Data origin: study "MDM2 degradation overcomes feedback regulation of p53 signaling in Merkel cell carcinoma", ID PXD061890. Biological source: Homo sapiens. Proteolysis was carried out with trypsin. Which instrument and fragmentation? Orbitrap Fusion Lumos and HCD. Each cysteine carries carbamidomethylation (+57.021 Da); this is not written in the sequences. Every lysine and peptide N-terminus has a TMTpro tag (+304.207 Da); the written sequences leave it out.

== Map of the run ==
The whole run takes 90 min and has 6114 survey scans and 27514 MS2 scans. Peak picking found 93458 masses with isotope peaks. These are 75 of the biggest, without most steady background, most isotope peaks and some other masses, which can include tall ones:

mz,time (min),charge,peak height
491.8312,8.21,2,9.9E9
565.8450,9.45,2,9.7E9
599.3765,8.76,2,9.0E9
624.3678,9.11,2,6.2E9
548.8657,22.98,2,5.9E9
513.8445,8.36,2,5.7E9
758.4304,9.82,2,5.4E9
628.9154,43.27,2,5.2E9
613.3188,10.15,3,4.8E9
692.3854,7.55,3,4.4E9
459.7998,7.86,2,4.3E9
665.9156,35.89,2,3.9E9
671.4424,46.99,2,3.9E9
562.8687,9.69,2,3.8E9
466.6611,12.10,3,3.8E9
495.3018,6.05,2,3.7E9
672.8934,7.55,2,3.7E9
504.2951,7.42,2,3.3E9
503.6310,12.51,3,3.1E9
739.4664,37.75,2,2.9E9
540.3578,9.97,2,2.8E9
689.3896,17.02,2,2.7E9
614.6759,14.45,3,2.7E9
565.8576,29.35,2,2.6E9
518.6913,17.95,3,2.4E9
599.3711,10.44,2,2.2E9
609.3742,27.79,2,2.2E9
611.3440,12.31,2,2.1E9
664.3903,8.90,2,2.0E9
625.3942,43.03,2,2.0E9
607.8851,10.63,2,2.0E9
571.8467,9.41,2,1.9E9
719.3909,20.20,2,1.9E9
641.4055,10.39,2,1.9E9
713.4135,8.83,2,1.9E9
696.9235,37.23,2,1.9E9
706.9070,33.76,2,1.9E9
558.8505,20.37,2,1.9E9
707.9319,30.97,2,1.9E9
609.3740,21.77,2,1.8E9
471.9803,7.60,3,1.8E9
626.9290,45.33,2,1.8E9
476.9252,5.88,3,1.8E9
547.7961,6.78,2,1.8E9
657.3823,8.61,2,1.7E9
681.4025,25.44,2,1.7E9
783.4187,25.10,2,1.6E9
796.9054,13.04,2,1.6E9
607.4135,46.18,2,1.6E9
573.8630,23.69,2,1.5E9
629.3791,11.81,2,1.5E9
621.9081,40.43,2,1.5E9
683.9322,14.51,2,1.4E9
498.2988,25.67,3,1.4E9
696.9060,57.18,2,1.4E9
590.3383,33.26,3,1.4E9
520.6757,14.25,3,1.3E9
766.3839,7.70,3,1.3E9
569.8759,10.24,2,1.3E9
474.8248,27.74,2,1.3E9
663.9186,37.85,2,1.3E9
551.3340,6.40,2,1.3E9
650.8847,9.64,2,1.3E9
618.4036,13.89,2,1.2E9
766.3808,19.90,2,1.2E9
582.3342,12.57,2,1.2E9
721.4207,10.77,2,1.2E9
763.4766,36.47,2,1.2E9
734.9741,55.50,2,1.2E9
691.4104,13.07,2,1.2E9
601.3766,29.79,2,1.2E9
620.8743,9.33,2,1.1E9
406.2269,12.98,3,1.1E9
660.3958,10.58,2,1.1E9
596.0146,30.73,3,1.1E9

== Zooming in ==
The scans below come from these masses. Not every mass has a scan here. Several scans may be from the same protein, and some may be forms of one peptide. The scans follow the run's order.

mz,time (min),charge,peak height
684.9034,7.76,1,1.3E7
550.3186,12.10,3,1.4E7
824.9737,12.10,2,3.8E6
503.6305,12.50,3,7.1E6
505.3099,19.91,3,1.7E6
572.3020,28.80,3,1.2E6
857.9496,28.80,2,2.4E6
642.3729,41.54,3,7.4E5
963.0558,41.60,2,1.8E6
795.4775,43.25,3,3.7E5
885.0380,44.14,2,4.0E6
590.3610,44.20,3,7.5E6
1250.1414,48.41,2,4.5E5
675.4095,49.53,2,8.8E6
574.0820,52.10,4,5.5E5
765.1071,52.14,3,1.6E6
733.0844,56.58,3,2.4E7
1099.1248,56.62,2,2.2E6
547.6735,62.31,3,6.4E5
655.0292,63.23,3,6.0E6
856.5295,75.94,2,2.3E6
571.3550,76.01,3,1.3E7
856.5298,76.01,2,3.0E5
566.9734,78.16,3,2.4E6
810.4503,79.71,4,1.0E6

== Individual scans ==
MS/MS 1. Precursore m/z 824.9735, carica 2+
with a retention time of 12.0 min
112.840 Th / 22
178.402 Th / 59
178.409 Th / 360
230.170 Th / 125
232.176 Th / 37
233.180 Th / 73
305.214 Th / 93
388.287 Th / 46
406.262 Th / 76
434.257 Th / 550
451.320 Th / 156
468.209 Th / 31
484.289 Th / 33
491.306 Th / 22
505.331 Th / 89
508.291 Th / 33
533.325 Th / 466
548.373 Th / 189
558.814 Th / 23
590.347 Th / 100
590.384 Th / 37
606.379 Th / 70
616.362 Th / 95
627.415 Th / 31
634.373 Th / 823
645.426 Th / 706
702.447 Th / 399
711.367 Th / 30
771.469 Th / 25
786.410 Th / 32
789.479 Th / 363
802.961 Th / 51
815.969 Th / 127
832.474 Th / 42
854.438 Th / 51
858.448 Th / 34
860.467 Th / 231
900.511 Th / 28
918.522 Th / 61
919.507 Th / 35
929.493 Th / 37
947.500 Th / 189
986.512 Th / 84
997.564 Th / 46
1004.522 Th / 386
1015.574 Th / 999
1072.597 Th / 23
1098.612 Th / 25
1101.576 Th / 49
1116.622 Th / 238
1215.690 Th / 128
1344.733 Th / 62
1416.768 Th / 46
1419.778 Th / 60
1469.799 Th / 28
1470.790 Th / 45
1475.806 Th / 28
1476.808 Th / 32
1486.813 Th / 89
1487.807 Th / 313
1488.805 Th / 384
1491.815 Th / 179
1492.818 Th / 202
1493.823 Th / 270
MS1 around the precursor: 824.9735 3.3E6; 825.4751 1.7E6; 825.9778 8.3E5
Identified fragments: 451.320: y1 +K, 548.373: y2 +P, 645.426: y3 +P, 702.447: y4 +G, 789.479: y5 +S, 918.522: y6 +E, 1015.574: y7 +P, 508.291: y7++, 1116.622: y8 +T, 558.814: y8++, 1215.690: y9 +V, 434.257: b1 +E, 533.325: b2 +V, 634.373: b3 +T, 860.467: b5 +PE, 947.500: b6 +S, 1004.522: b7 +G, 1101.576: b8 +P, 627.415: y3-H2O, 771.469: y5-H2O, 900.511: y6-H2O, 997.564: y7-H2O, 1098.612: y8-H2O, 616.362: b3-H2O, 929.493: b6-H2O, 986.512: b7-H2O, 406.262: a1, 505.331: a2, 606.379: a3, 832.474: a5, 919.507: a6, 815.969: parent-H2O++, 468.209: int(PESGP), 305.214: cleaved tag
Possible peptides:
1) EVTPESGPPK (prob. 0.99)
Source protein: 28S rRNA (cytosine(4447)-C(5))-methyltransferase (NOP2, P46087)

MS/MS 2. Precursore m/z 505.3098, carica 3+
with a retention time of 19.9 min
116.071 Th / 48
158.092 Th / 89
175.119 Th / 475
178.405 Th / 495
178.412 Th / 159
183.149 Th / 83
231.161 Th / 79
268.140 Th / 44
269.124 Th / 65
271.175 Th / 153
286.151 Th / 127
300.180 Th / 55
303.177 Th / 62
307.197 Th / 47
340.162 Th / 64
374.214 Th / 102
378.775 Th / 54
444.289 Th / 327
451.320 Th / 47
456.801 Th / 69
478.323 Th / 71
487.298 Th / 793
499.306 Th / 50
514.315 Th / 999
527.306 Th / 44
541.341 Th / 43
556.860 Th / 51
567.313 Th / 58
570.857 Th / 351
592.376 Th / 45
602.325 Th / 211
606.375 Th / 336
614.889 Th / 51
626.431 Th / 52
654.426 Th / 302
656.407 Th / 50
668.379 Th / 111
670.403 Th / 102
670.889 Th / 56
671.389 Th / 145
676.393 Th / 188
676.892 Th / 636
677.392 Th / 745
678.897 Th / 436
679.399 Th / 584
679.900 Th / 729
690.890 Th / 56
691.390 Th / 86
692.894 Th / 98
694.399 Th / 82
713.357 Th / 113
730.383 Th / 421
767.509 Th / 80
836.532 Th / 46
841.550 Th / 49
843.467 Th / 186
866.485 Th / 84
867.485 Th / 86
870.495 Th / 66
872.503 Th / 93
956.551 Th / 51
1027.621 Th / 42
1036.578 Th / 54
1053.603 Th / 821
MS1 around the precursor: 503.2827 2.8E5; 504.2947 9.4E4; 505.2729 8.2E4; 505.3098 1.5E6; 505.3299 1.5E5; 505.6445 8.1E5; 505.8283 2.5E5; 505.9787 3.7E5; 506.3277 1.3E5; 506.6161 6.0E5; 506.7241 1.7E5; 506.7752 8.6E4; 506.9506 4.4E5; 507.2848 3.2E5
Identified fragments: 175.119: y1 +R, 303.177: y2 +Q, 374.214: y3 +A, 487.298: y4 +L, 602.325: y5 +D, 730.383: y6 +Q, 843.467: y7 +I, 956.551: y8 +L, 1053.603: y9 +P, 527.306: y9++, 231.161: b1++ +R, 456.801: b5++, 1027.621: b6 +D, 514.315: b6++, 570.857: b7++ +L, 606.375: b8++ +A, 670.403: b9++ +Q, 158.092: y1-NH3, 286.151: y2-NH3, 713.357: y6-NH3, 1036.578: y9-NH3, 541.341: b2-NH3, 271.175: b2-NH3++, 654.426: b3-NH3, 767.509: b4-NH3, 499.306: parent-H2O+++, 567.313: int(PLIQD)
Possible peptides:
1) RPLIQDLAQR (prob. 0.99)
Source protein: PDZ domain-containing protein 7 (PDZD7, Q9H5P4)

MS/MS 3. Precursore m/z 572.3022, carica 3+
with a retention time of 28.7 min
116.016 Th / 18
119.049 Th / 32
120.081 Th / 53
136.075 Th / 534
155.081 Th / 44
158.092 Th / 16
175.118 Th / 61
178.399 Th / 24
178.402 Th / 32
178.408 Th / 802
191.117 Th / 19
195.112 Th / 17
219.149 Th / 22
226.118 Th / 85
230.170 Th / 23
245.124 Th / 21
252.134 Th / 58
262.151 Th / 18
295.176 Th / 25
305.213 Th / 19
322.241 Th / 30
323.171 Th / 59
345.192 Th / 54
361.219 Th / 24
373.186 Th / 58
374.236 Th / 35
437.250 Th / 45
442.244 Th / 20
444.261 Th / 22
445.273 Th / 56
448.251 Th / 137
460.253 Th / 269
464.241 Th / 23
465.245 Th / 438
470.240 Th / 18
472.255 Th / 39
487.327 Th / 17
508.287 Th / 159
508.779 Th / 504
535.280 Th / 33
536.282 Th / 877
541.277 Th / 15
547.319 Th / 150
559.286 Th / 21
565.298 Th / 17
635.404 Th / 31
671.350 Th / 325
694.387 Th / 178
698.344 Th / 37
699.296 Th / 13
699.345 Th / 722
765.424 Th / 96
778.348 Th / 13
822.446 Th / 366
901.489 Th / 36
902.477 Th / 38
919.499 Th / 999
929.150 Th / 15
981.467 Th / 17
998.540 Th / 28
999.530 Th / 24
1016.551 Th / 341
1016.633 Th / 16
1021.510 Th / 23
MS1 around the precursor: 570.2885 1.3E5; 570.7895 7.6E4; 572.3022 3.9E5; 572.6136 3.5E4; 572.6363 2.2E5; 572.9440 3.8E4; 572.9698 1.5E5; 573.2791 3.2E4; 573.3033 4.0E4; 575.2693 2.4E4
Identified fragments: 175.118: y1 +R, 262.151: y2 +S, 361.219: y3 +V, 448.251: y4 +S, 547.319: y5 +V, 694.387: y6 +F, 765.424: y7 +A, 822.446: y8 +G, 919.499: y9 +P, 460.253: y9++, 1016.551: y10 +P, 508.779: y10++, 465.245: b1 +C, 536.282: b2 +A, 699.345: b3 +Y, 1021.510: b7, 158.092: y1-NH3, 245.124: y2-NH3, 901.489: y9-H2O, 902.477: y9-NH3, 998.540: y10-H2O, 999.530: y10-NH3, 437.250: a1, 508.287: a2, 671.350: a3, 155.081: int(PG), 195.112: int(PP), 226.118: int(PGA), 252.134: int(PPG), 323.171: int(PPGA), 373.186: int(PGAF), 470.240: int(PPGAF), 472.255: int(PGAFV), 559.286: int(PGAFVS), 120.081: immonium F, 136.075: immonium Y, 305.213: cleaved tag
Possible peptides:
1) CAYPPGAFVSVSR (prob. 0.99)
Source protein: Phospholipase A-2-activating protein (PLAA, Q9Y263)

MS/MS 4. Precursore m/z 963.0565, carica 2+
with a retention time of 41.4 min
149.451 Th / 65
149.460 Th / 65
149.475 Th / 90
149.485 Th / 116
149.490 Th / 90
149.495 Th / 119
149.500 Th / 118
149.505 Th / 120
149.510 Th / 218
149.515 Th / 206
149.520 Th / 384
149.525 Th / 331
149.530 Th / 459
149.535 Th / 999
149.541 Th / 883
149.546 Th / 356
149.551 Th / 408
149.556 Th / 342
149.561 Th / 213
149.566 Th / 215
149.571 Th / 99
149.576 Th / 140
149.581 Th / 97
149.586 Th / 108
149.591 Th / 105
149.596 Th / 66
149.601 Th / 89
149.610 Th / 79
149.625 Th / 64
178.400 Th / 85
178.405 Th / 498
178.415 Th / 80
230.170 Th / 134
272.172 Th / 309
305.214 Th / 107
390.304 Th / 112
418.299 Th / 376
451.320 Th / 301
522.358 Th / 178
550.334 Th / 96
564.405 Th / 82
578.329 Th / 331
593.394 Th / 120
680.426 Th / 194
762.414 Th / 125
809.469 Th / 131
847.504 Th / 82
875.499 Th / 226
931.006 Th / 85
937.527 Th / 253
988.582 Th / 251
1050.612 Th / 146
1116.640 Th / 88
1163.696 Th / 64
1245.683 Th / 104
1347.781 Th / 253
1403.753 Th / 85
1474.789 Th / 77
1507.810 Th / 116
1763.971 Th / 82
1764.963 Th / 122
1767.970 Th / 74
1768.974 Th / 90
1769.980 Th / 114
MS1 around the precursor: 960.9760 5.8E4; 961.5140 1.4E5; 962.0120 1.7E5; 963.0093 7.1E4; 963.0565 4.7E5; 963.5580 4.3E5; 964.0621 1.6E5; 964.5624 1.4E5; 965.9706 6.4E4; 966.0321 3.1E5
Identified fragments: 451.320: y1 +K, 522.358: y2 +A, 593.394: y3 +A, 680.426: y4 +S, 809.469: y5 +E, 937.527: y6 +Q, 1050.612: y7 +I, 1163.696: y8 +L, 1347.781: y10 +PS, 1507.810: y11 +C, 418.299: b1 +L, 578.329: b2 +C, 762.414: b4 +PS, 875.499: b5 +L, 988.582: b6 +I, 1116.640: b7 +Q, 1245.683: b8 +E, 1403.753: b10 +SA, 1474.789: b11 +A, 390.304: a1, 550.334: a2, 847.504: a5, 305.214: cleaved tag
Possible peptides:
1) LCPSLIQESAAK (prob. 0.99)
Source protein: tRNA-dihydrouridine(47) synthase [NAD(P)(+)]-like (DUS3L, Q96G46)

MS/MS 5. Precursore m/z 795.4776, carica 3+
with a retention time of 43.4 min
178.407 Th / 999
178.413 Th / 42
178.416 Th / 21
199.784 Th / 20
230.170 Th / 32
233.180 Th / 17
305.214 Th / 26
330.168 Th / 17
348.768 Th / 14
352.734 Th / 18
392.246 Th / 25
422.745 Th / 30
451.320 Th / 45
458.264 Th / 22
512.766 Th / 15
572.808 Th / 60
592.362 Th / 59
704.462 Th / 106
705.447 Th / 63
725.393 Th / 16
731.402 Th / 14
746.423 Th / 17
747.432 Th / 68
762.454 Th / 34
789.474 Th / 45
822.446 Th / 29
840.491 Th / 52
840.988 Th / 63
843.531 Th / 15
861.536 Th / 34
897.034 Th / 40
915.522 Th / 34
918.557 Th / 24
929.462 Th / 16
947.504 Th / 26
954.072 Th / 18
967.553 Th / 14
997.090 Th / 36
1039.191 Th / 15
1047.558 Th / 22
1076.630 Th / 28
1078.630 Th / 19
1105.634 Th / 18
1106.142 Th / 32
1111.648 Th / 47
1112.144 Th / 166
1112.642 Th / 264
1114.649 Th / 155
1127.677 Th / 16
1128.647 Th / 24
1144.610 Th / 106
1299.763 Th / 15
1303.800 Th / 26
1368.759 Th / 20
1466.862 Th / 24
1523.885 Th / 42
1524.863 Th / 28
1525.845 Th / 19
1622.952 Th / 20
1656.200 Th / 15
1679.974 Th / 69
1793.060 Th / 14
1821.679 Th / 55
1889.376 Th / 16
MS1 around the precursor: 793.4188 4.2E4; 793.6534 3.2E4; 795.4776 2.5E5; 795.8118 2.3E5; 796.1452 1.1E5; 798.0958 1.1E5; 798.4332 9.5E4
Identified fragments: 451.320: y1 +K, 704.462: y4 +PGV, 352.734: y4++, 1303.800: y9, 1466.862: y10 +Y, 1523.885: y11 +G, 1622.952: y12 +V, 1679.974: y13 +G, 840.491: y13++, 1793.060: y14 +I, 897.034: y14++, 997.090: y16++ +SL, 392.246: b1 +S, 592.362: b3 +SL, 705.447: b4 +I, 861.536: b6 +GV, 918.557: b7 +G, 1524.863: b12, 840.988: b13++ +R, 967.553: b16++ +PGV, 843.531: b6-H2O, 789.474: parent-H2O+++, 305.214: cleaved tag
Possible peptides:
1) SSLIGVGYTQTLRPGVK (prob. 0.99)
Source protein: Non-selective voltage-gated ion channel VDAC2 (VDAC2, P45880)

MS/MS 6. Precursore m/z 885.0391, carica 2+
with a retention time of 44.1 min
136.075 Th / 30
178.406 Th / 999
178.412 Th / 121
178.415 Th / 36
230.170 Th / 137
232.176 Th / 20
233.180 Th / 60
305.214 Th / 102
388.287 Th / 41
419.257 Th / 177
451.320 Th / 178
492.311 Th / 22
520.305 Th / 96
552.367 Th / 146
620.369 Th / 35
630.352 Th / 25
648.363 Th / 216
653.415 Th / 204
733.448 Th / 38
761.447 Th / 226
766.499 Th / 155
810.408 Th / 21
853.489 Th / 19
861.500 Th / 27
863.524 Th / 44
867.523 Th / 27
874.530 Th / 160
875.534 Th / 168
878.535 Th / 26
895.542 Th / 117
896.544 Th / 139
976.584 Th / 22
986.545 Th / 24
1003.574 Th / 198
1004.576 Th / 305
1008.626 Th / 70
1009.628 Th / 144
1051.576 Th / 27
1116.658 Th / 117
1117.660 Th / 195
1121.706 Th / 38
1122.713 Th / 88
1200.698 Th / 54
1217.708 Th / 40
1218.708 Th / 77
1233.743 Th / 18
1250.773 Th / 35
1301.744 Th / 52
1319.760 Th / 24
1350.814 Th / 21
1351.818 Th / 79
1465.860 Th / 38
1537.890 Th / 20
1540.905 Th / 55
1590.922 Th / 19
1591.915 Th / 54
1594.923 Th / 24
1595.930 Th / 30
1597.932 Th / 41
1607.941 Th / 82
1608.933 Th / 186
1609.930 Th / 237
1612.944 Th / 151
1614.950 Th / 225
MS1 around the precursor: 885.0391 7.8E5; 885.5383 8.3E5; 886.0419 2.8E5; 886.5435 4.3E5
Identified fragments: 451.320: y1 +K, 552.367: y2 +T, 653.415: y3 +T, 766.499: y4 +L, 895.542: y5 +E, 1008.626: y6 +L, 1121.706: y7 +L, 1350.814: y9 +TQ, 419.257: b1 +N, 520.305: b2 +T, 648.363: b3 +Q, 761.447: b4 +L, 874.530: b5 +L, 1003.574: b6 +E, 1116.658: b7 +L, 1217.708: b8 +T, 630.352: b3-H2O, 986.545: b6-NH3, 492.311: a2, 620.369: a3, 733.448: a4, 305.214: cleaved tag, 875.534: b5 13C
Possible peptides:
1) NTQLLELTTK (prob. 0.99)
Source protein: Phospholipid-transporting ATPase IH (ATP11A, P98196)

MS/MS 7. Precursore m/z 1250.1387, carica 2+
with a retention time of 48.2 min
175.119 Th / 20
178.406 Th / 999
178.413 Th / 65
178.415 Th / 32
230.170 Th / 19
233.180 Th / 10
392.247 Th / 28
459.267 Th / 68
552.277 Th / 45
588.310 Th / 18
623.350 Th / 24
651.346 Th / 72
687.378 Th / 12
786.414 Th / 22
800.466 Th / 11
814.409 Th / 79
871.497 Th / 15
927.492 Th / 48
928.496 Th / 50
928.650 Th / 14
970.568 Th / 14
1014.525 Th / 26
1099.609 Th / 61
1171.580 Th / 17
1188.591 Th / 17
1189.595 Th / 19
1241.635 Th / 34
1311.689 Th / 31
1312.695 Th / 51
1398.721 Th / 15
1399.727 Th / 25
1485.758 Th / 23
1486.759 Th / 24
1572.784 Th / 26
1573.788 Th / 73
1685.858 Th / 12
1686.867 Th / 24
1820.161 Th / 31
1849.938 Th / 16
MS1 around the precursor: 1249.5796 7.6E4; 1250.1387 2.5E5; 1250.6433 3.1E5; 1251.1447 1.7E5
Identified fragments: 175.119: y1 +R, 459.267: y4 +GVQ, 588.310: y5 +E, 687.378: y6 +V, 800.466: y7 +L, 871.497: y8 +A, 970.568: y9 +V, 1099.609: y10 +E, 1311.689: y12 +PD, 1398.721: y13 +S, 1485.758: y14 +S, 1572.784: y15 +S, 1685.858: y16 +I, 392.247: b1 +S, 552.277: b2 +C, 651.346: b3 +V, 814.409: b4 +Y, 927.492: b5 +I, 1014.525: b6 +S, 1188.591: b8 +SS, 623.350: a3, 786.414: a4, 1241.635: parent-NH3++, 928.496: b5 13C, 1189.595: b8 13C, 1486.759: y14 13C, 1686.867: y16 13C
Possible peptides:
1) SCVYISSSPDEVALVEGVQR (prob. 0.99)
Source protein: Phospholipid-transporting ATPase IH (ATP11A, P98196)

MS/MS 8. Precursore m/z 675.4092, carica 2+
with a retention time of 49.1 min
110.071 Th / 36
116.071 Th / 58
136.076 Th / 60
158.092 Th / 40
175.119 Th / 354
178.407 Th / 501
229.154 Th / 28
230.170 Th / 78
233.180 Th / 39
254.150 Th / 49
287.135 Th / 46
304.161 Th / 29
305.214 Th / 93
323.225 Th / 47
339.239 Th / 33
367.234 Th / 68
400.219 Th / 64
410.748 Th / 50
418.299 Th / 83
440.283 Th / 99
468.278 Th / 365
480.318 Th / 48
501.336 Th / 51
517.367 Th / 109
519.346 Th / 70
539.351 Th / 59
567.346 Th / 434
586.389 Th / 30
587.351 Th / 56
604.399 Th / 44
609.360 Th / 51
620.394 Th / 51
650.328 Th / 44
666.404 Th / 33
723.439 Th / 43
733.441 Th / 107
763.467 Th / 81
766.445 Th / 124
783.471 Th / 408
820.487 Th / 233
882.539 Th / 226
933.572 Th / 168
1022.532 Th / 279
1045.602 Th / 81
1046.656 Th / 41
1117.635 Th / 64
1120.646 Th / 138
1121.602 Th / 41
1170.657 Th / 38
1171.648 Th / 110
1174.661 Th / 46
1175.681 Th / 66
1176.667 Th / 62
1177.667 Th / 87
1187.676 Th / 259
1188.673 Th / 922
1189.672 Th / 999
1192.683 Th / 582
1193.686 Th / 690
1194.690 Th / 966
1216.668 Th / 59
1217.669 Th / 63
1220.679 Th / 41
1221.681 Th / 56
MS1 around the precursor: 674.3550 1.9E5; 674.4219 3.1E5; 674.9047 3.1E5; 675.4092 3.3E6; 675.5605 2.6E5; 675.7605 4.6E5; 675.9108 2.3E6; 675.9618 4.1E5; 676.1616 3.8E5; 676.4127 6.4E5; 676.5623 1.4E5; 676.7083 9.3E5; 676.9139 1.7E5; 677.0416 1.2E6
Identified fragments: 175.119: y1 +R, 304.161: y2 +E, 587.351: y5 +GLL, 783.471: y7 +PV, 882.539: y8 +V, 468.278: b1 +Y, 567.346: b2 +V, 763.467: b4 +PV, 820.487: b5 +G, 933.572: b6 +L, 1046.656: b7 +L, 158.092: y1-NH3, 287.135: y2-NH3, 400.219: y3-NH3, 766.445: y7-NH3, 440.283: a1, 539.351: a2, 666.404: parent-H2O++, 254.150: int(PVG), 367.234: int(PVGL), 480.318: int(PVGLL), 609.360: int(PVGLLE), 136.076: immonium Y, 305.214: cleaved tag
Possible peptides:
1) YVPVGLLER (prob. 0.99)
Source protein: tRNA-dihydrouridine(47) synthase [NAD(P)(+)]-like (DUS3L, Q96G46)

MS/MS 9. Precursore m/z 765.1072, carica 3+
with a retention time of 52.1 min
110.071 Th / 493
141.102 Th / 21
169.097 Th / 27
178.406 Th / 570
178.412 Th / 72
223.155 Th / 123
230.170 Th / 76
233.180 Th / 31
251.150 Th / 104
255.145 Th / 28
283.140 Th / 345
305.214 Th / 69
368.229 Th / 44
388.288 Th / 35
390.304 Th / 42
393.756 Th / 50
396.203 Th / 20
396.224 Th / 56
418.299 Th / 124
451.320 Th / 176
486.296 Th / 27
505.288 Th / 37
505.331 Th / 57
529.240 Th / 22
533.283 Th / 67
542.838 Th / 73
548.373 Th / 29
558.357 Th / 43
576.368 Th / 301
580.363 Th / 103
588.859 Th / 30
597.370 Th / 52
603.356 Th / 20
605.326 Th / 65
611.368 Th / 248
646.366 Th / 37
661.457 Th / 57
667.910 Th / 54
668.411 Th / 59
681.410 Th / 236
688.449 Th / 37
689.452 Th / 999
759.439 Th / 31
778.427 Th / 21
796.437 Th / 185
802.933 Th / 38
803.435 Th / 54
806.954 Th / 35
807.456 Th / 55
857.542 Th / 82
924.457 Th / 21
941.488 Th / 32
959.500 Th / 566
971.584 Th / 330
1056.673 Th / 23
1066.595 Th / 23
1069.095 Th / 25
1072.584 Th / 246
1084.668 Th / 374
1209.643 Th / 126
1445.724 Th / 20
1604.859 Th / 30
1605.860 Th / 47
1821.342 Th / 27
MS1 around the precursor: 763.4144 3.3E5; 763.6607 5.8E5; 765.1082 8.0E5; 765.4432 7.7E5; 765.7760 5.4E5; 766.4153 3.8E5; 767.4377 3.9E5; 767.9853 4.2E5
Identified fragments: 451.320: y1 +K, 580.363: y2 +E, 681.410: y3 +T, 796.437: y4 +D, 959.500: y5 +Y, 1072.584: y6 +I, 1209.643: y7 +H, 605.326: y7++, 1604.859: y11, 802.933: y11++, 418.299: b1 +I, 505.331: b2 +S, 576.368: b3 +A, 689.452: b4 +I, 857.542: b6 +PA, 971.584: b7 +N, 1084.668: b8 +I, 611.368: b9++ +H, 667.910: b10++ +I, 806.954: b12++ +YD, 778.427: y4-H2O, 941.488: y5-H2O, 558.357: b3-H2O, 390.304: a1, 548.373: a3, 661.457: a4, 1056.673: a8, 141.102: int(PA-CO), 169.097: int(PA), 223.155: int(IH-CO), 251.150: int(IH), 283.140: int(PAN), 396.224: int(IPAN), 529.240: int(HIYD), 533.283: int(PANIH), 646.366: int(PANIHI), 110.071: immonium H, 305.214: cleaved tag, 668.411: b10++ 13C, 803.435: y11++ 13C, 807.456: b12++ 13C, 1605.860: y11 13C
Possible peptides:
1) ISAIPANIHIYDTEK (prob. 0.99)
Source protein: Glycylpeptide N-tetradecanoyltransferase 1 (NMT1, P30419)

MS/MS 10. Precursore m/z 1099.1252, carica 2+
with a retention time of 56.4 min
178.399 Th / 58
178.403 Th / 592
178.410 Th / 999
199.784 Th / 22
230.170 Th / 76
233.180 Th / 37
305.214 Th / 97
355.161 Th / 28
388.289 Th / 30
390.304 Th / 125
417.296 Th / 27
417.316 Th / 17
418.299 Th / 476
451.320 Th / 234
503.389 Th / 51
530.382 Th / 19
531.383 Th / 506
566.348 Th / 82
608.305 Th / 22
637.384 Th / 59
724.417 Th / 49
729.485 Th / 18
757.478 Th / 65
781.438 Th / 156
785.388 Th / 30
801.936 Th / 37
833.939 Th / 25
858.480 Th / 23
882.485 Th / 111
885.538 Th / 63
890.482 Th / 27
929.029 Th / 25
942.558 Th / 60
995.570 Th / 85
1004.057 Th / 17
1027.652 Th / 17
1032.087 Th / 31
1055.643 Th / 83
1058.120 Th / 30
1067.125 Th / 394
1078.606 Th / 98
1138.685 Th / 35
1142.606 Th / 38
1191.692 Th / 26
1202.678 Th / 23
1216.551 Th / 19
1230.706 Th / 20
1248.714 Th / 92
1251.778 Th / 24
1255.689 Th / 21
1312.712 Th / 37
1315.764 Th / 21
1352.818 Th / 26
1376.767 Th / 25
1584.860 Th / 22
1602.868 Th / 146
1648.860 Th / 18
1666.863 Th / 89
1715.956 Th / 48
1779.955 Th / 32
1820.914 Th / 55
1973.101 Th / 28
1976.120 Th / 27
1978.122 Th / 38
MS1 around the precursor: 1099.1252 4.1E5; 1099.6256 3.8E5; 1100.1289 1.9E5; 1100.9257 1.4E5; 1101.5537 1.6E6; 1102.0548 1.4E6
Identified fragments: 451.320: y1 +K, 566.348: y2 +D, 637.384: y3 +A, 724.417: y4 +S, 781.438: y5 +G, 882.485: y6 +T, 995.570: y7 +L, 1142.606: y8 +M(ox), 1255.689: y9 +L, 1312.712: y10 +G, 1666.863: y13 +PEQ, 833.939: y13++, 1779.955: y14 +L, 890.482: y14++, 418.299: b1 +I, 531.383: b2 +L, 757.478: b4 +PE, 885.538: b5 +Q, 942.558: b6 +G, 1055.643: b7 +L, 1202.678: b8 +M(ox), 1315.764: b9 +L, 1078.606: y8-CH4SO, 1191.692: y9-CH4SO, 1248.714: y10-CH4SO, 1376.767: y11-CH4SO, 1602.868: y13-CH4SO, 1648.860: y13-H2O, 801.936: y13-CH4SO++, 1715.956: y14-CH4SO, 858.480: y14-CH4SO++, 1138.685: b8-CH4SO, 1352.818: b10-CH4SO, 390.304: a1, 503.389: a2, 729.485: a4, 1027.652: a7, 1067.125: parent-CH4SO++, 355.161: int(PEQ), 305.214: cleaved tag
Possible peptides:
1) ILPEQGLM(ox)LTGSADK (prob. 0.99)
Source protein: Phospholipase A-2-activating protein (PLAA, Q9Y263)

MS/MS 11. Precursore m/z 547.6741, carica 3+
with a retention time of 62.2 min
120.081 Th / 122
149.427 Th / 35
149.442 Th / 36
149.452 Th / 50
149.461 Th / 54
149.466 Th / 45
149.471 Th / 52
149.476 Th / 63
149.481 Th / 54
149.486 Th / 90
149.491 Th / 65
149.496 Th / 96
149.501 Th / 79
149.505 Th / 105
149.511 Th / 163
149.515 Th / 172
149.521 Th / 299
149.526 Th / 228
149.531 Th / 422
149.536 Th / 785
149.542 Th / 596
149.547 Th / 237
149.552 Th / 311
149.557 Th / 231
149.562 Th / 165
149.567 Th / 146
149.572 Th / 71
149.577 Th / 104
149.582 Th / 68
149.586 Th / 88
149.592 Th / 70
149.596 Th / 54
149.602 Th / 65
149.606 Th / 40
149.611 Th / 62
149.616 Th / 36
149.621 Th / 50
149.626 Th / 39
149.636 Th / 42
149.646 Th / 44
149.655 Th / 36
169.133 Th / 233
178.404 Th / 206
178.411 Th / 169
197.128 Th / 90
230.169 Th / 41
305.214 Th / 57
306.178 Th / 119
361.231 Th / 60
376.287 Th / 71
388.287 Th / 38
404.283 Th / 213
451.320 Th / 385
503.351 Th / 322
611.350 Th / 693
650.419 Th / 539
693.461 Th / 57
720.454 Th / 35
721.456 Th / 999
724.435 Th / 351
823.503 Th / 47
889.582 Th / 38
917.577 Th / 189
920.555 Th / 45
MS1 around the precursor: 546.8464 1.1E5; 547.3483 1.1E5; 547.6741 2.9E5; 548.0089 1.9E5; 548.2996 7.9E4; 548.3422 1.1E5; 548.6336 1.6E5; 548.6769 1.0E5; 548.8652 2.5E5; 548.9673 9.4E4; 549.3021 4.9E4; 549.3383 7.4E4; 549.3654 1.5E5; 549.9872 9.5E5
Identified fragments: 451.320: y1 +K, 611.350: y2 +C, 306.178: y2++, 724.435: y3 +I, 823.503: y4 +V, 920.555: y5 +P, 404.283: b1 +V, 503.351: b2 +V, 650.419: b3 +F, 721.456: b4 +A, 917.577: b6 +PV, 376.287: a1, 693.461: a4, 889.582: a6, 120.081: immonium F, 305.214: cleaved tag
Possible peptides:
1) VVFAPVICK (prob. 0.99)
Source protein: Latent-transforming growth factor beta-binding protein 3 (LTBP3, Q9NS15)

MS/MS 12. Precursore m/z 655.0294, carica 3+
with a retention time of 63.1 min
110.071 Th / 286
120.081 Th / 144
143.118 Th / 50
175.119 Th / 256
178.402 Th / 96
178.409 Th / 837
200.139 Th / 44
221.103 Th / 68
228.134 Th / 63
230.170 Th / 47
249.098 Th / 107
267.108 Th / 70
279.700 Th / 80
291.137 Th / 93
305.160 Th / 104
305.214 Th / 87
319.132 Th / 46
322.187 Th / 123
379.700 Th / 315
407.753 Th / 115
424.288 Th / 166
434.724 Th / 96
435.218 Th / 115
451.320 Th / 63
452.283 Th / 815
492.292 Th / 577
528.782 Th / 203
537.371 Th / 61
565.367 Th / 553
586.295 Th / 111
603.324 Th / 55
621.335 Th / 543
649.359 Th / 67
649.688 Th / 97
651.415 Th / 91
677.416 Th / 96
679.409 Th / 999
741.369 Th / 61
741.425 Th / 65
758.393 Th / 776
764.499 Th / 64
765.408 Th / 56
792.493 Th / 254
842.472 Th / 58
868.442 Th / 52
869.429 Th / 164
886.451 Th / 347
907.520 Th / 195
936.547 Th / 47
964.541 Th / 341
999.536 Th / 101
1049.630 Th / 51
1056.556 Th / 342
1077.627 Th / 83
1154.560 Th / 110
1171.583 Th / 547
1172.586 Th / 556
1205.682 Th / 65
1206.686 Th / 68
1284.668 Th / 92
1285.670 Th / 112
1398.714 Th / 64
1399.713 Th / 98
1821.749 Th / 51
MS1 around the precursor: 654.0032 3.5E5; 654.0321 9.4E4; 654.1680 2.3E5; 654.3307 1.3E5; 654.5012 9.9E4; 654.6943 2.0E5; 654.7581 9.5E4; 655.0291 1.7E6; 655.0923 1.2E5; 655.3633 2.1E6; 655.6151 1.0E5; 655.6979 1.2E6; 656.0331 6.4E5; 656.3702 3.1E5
Identified fragments: 175.119: y1 +R, 322.187: y2 +F, 492.292: y4 +GI, 621.335: y5 +E, 758.393: y6 +H, 379.700: y6++, 886.451: y7 +Q, 999.536: y8 +L, 1056.556: y9 +G, 528.782: y9++, 1171.583: y10 +N(deam), 586.295: y10++, 1284.668: y11 +L, 1398.714: y12 +N, 452.283: b1 +F, 565.367: b2 +I, 679.409: b3 +N, 792.493: b4 +L, 907.520: b5 +N(deam), 964.541: b6 +G, 1077.627: b7 +L, 1205.682: b8 +Q, 305.160: y2-NH3, 603.324: y5-H2O, 741.369: y6-NH3, 868.442: y7-H2O, 869.429: y7-NH3, 434.724: y7-H2O++, 435.218: y7-NH3++, 1154.560: y10-NH3, 424.288: a1, 537.371: a2, 651.415: a3, 764.499: a4, 936.547: a6, 1049.630: a7, 200.139: int(IN-CO), 228.134: int(IN), 249.098: int(HE-H2O), 267.108: int(HE), 110.071: immonium H, 120.081: immonium F, 305.214: cleaved tag, 1172.586: y10 13C, 1206.686: b8 13C, 1285.670: y11 13C, 1399.713: y12 13C
Possible peptides:
1) FINLN(deam)GLQHEGIFR (prob. 0.99)
Source protein: Rho GTPase-activating protein 4 (ARHGAP4, P98171)

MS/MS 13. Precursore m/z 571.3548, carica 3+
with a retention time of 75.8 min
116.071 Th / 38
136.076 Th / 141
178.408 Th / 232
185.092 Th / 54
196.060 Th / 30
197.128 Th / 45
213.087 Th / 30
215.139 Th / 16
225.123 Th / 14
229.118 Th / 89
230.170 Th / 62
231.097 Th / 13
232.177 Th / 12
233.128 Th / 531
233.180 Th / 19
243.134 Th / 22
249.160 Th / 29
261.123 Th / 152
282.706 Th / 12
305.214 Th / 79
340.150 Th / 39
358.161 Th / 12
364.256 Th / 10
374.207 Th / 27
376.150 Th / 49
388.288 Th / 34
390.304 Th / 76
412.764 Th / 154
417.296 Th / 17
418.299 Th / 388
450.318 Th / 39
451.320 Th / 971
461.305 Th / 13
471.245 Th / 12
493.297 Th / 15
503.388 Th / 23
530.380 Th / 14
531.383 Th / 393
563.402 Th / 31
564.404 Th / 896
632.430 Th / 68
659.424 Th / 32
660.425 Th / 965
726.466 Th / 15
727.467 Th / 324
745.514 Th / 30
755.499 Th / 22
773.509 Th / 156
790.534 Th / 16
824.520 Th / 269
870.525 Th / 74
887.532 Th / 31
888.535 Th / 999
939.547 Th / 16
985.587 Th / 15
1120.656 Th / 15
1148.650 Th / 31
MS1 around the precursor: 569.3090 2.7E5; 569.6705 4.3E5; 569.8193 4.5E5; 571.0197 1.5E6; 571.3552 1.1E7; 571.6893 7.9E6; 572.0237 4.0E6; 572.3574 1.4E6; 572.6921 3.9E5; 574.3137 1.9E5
Identified fragments: 451.320: y1 +K, 564.404: y2 +L, 282.706: y2++, 727.467: y3 +Y, 824.520: y4 +P, 412.764: y4++, 939.547: y5 +D, 418.299: b1 +L, 531.383: b2 +L, 660.425: b3 +E, 773.509: b4 +I, 888.535: b5 +D, 985.587: b6 +P, 1148.650: b7 +Y, 755.499: b4-H2O, 870.525: b5-H2O, 390.304: a1, 503.388: a2, 632.430: a3, 745.514: a4, 1120.656: a7, 185.092: int(DP-CO), 213.087: int(DP), 215.139: int(LE-CO), 225.123: int(LE-H2O), 229.118: int(ID), 233.128: int(PY-CO), 243.134: int(LE), 261.123: int(PY), 340.150: int(EID-H2O), 358.161: int(EID), 374.207: int(PYL), 376.150: int(DPY), 471.245: int(LEID), 136.076: immonium Y, 305.214: cleaved tag
Possible peptides:
1) LLEIDPYLK (prob. 0.99)
Source protein: 1,4-alpha-glucan-branching enzyme (GBE1, Q04446)

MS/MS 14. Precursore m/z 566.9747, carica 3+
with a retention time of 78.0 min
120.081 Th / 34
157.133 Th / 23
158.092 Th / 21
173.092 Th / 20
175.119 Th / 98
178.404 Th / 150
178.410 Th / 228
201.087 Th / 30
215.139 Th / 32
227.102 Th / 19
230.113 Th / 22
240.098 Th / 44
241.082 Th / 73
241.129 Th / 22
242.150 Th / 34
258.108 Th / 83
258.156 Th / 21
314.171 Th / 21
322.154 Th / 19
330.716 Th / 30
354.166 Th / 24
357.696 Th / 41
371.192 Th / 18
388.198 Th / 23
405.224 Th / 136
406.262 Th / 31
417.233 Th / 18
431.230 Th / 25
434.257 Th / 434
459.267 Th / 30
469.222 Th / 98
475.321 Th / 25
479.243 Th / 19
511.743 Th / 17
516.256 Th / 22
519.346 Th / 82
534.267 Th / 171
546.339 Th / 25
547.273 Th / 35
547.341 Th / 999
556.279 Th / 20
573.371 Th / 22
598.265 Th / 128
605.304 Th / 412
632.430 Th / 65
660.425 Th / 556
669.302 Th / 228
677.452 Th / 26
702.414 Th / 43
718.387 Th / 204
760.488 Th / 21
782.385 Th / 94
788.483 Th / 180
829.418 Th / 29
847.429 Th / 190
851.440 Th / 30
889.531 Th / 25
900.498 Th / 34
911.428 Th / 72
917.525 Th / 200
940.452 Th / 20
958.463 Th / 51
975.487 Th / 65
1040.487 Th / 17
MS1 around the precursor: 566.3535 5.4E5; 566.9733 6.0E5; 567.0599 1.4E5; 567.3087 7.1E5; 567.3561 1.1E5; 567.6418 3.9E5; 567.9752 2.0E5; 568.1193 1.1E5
Identified fragments: 175.119: y1 +R, 322.154: y2 +M(ox), 469.222: y3 +F, 598.265: y4 +E, 669.302: y5 +A, 782.385: y6 +L, 911.428: y7 +E, 434.257: b1 +E, 547.341: b2 +L, 660.425: b3 +L, 788.483: b4 +Q, 917.525: b5 +E, 158.092: y1-NH3, 258.156: y2-CH4SO, 405.224: y3-CH4SO, 534.267: y4-CH4SO, 605.304: y5-CH4SO, 718.387: y6-CH4SO, 847.429: y7-CH4SO, 975.487: y8-CH4SO, 900.498: b5-NH3, 406.262: a1, 519.346: a2, 632.430: a3, 760.488: a4, 889.531: a5, 173.092: int(AE-CO), 201.087: int(AE), 230.113: int(QE-CO), 240.098: int(QE-H2O), 242.150: int(LQ), 258.108: int(QE), 314.171: int(ELA), 371.192: int(LQE), 120.081: immonium F
Possible peptides:
1) ELLQELAEFM(ox)R (prob. 0.99)
Source protein: Rho GTPase-activating protein 4 (ARHGAP4, P98171)

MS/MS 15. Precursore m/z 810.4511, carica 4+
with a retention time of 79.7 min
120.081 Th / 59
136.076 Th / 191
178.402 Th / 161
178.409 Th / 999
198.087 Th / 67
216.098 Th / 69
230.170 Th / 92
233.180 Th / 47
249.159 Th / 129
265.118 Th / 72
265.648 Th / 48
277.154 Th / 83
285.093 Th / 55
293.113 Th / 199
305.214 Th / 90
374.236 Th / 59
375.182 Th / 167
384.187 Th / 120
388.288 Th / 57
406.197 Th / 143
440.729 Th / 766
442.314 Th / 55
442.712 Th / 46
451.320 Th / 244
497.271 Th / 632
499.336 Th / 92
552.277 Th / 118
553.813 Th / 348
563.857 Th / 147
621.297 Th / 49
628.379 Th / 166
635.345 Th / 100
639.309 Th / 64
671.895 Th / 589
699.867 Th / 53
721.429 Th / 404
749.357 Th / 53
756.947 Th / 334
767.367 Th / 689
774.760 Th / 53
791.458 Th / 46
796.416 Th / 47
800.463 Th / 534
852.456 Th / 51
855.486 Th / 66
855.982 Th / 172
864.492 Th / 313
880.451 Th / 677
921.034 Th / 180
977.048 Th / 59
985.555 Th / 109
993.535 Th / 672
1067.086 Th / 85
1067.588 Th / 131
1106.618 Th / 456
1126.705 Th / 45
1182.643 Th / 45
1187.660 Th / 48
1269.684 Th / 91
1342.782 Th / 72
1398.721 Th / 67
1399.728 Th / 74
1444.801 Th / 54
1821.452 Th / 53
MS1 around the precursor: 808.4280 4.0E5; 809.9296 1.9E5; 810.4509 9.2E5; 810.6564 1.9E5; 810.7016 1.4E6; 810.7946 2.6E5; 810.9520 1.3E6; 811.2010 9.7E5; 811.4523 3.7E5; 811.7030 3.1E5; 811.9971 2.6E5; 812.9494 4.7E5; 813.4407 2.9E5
Identified fragments: 451.320: y1 +K, 442.314: y2++ +K, 499.336: y3++ +N, 1126.705: y4 +E, 563.857: y4++, 628.379: y5++ +E, 1342.782: y6 +S, 671.895: y6++, 721.429: y7++ +V, 756.947: y8++ +A, 800.463: y9++ +S, 864.492: y10++ +Q, 921.034: y11++ +L, 985.555: y12++ +E, 1067.086: y13++ +Y, 552.277: b2 +SC, 639.309: b3 +S, 767.367: b4 +Q, 880.451: b5 +L, 993.535: b6 +L, 1106.618: b7 +L, 1269.684: b8 +Y, 1398.721: b9 +E, 791.458: y9-H2O++, 855.486: y10-H2O++, 855.982: y10-NH3++, 977.048: y12-NH3++, 621.297: b3-H2O, 749.357: b4-H2O, 852.456: a5, 198.087: int(SQ-H2O), 216.098: int(SQ), 249.159: int(LY-CO), 265.118: int(YE-CO), 277.154: int(LY), 293.113: int(YE), 406.197: int(LYE), 136.076: immonium Y, 305.214: cleaved tag, 1067.588: y13++ 13C, 1399.728: b9 13C
Possible peptides:
1) SCSQLLLYELQSAVSEENKK (prob. 0.99)
Source protein: Swi5-dependent recombination DNA repair protein 1 homolog (SFR1, Q86XK3)

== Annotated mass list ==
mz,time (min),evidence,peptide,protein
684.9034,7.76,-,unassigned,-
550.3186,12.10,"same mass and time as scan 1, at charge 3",EVTPESGPPK,NOP2
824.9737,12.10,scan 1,EVTPESGPPK,NOP2
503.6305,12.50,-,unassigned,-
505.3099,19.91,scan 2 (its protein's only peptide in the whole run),RPLIQDLAQR,PDZD7 (rests on one peptide)
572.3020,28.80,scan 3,CAYPPGAFVSVSR,PLAA
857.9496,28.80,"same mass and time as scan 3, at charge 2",CAYPPGAFVSVSR,PLAA
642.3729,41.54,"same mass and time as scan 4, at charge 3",LCPSLIQESAAK,DUS3L
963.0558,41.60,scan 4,LCPSLIQESAAK,DUS3L
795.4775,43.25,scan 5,SSLIGVGYTQTLRPGVK,VDAC2
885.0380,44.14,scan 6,NTQLLELTTK,ATP11A
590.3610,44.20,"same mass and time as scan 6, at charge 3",NTQLLELTTK,ATP11A
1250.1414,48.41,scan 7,SCVYISSSPDEVALVEGVQR,ATP11A
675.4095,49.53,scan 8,YVPVGLLER,DUS3L
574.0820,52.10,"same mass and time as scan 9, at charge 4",ISAIPANIHIYDTEK,NMT1
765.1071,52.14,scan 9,ISAIPANIHIYDTEK,NMT1
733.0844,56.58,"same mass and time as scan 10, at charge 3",ILPEQGLM(ox)LTGSADK,PLAA
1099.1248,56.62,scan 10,ILPEQGLM(ox)LTGSADK,PLAA
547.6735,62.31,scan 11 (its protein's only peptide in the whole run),VVFAPVICK,LTBP3 (rests on one peptide)
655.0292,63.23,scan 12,FINLN(deam)GLQHEGIFR,ARHGAP4
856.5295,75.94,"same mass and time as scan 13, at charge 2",LLEIDPYLK,GBE1
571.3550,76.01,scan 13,LLEIDPYLK,GBE1
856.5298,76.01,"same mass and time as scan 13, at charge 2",LLEIDPYLK,GBE1
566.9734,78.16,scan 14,ELLQELAEFM(ox)R,ARHGAP4
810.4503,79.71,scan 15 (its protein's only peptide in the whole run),SCSQLLLYELQSAVSEENKK,SFR1 (rests on one peptide)

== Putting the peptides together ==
- Scans 3 and 10: 2 peptides of Phospholipase A-2-activating protein (PLAA, Q9Y263). These scans cover residues 27-39 and 159-173 of its 795 residues.
- Scans 4 and 8: 2 peptides of tRNA-dihydrouridine(47) synthase [NAD(P)(+)]-like (DUS3L, Q96G46). These scans cover residues 123-134 and 585-593 of its 650 residues.
- Scans 6 and 7: 2 peptides of Phospholipid-transporting ATPase IH (ATP11A, P98196). These scans cover residues 501-520 and 707-716 of its 1134 residues.
- Scans 12 and 14: 2 peptides of Rho GTPase-activating protein 4 (ARHGAP4, P98171). These scans cover residues 44-54 and 530-543 of its 946 residues.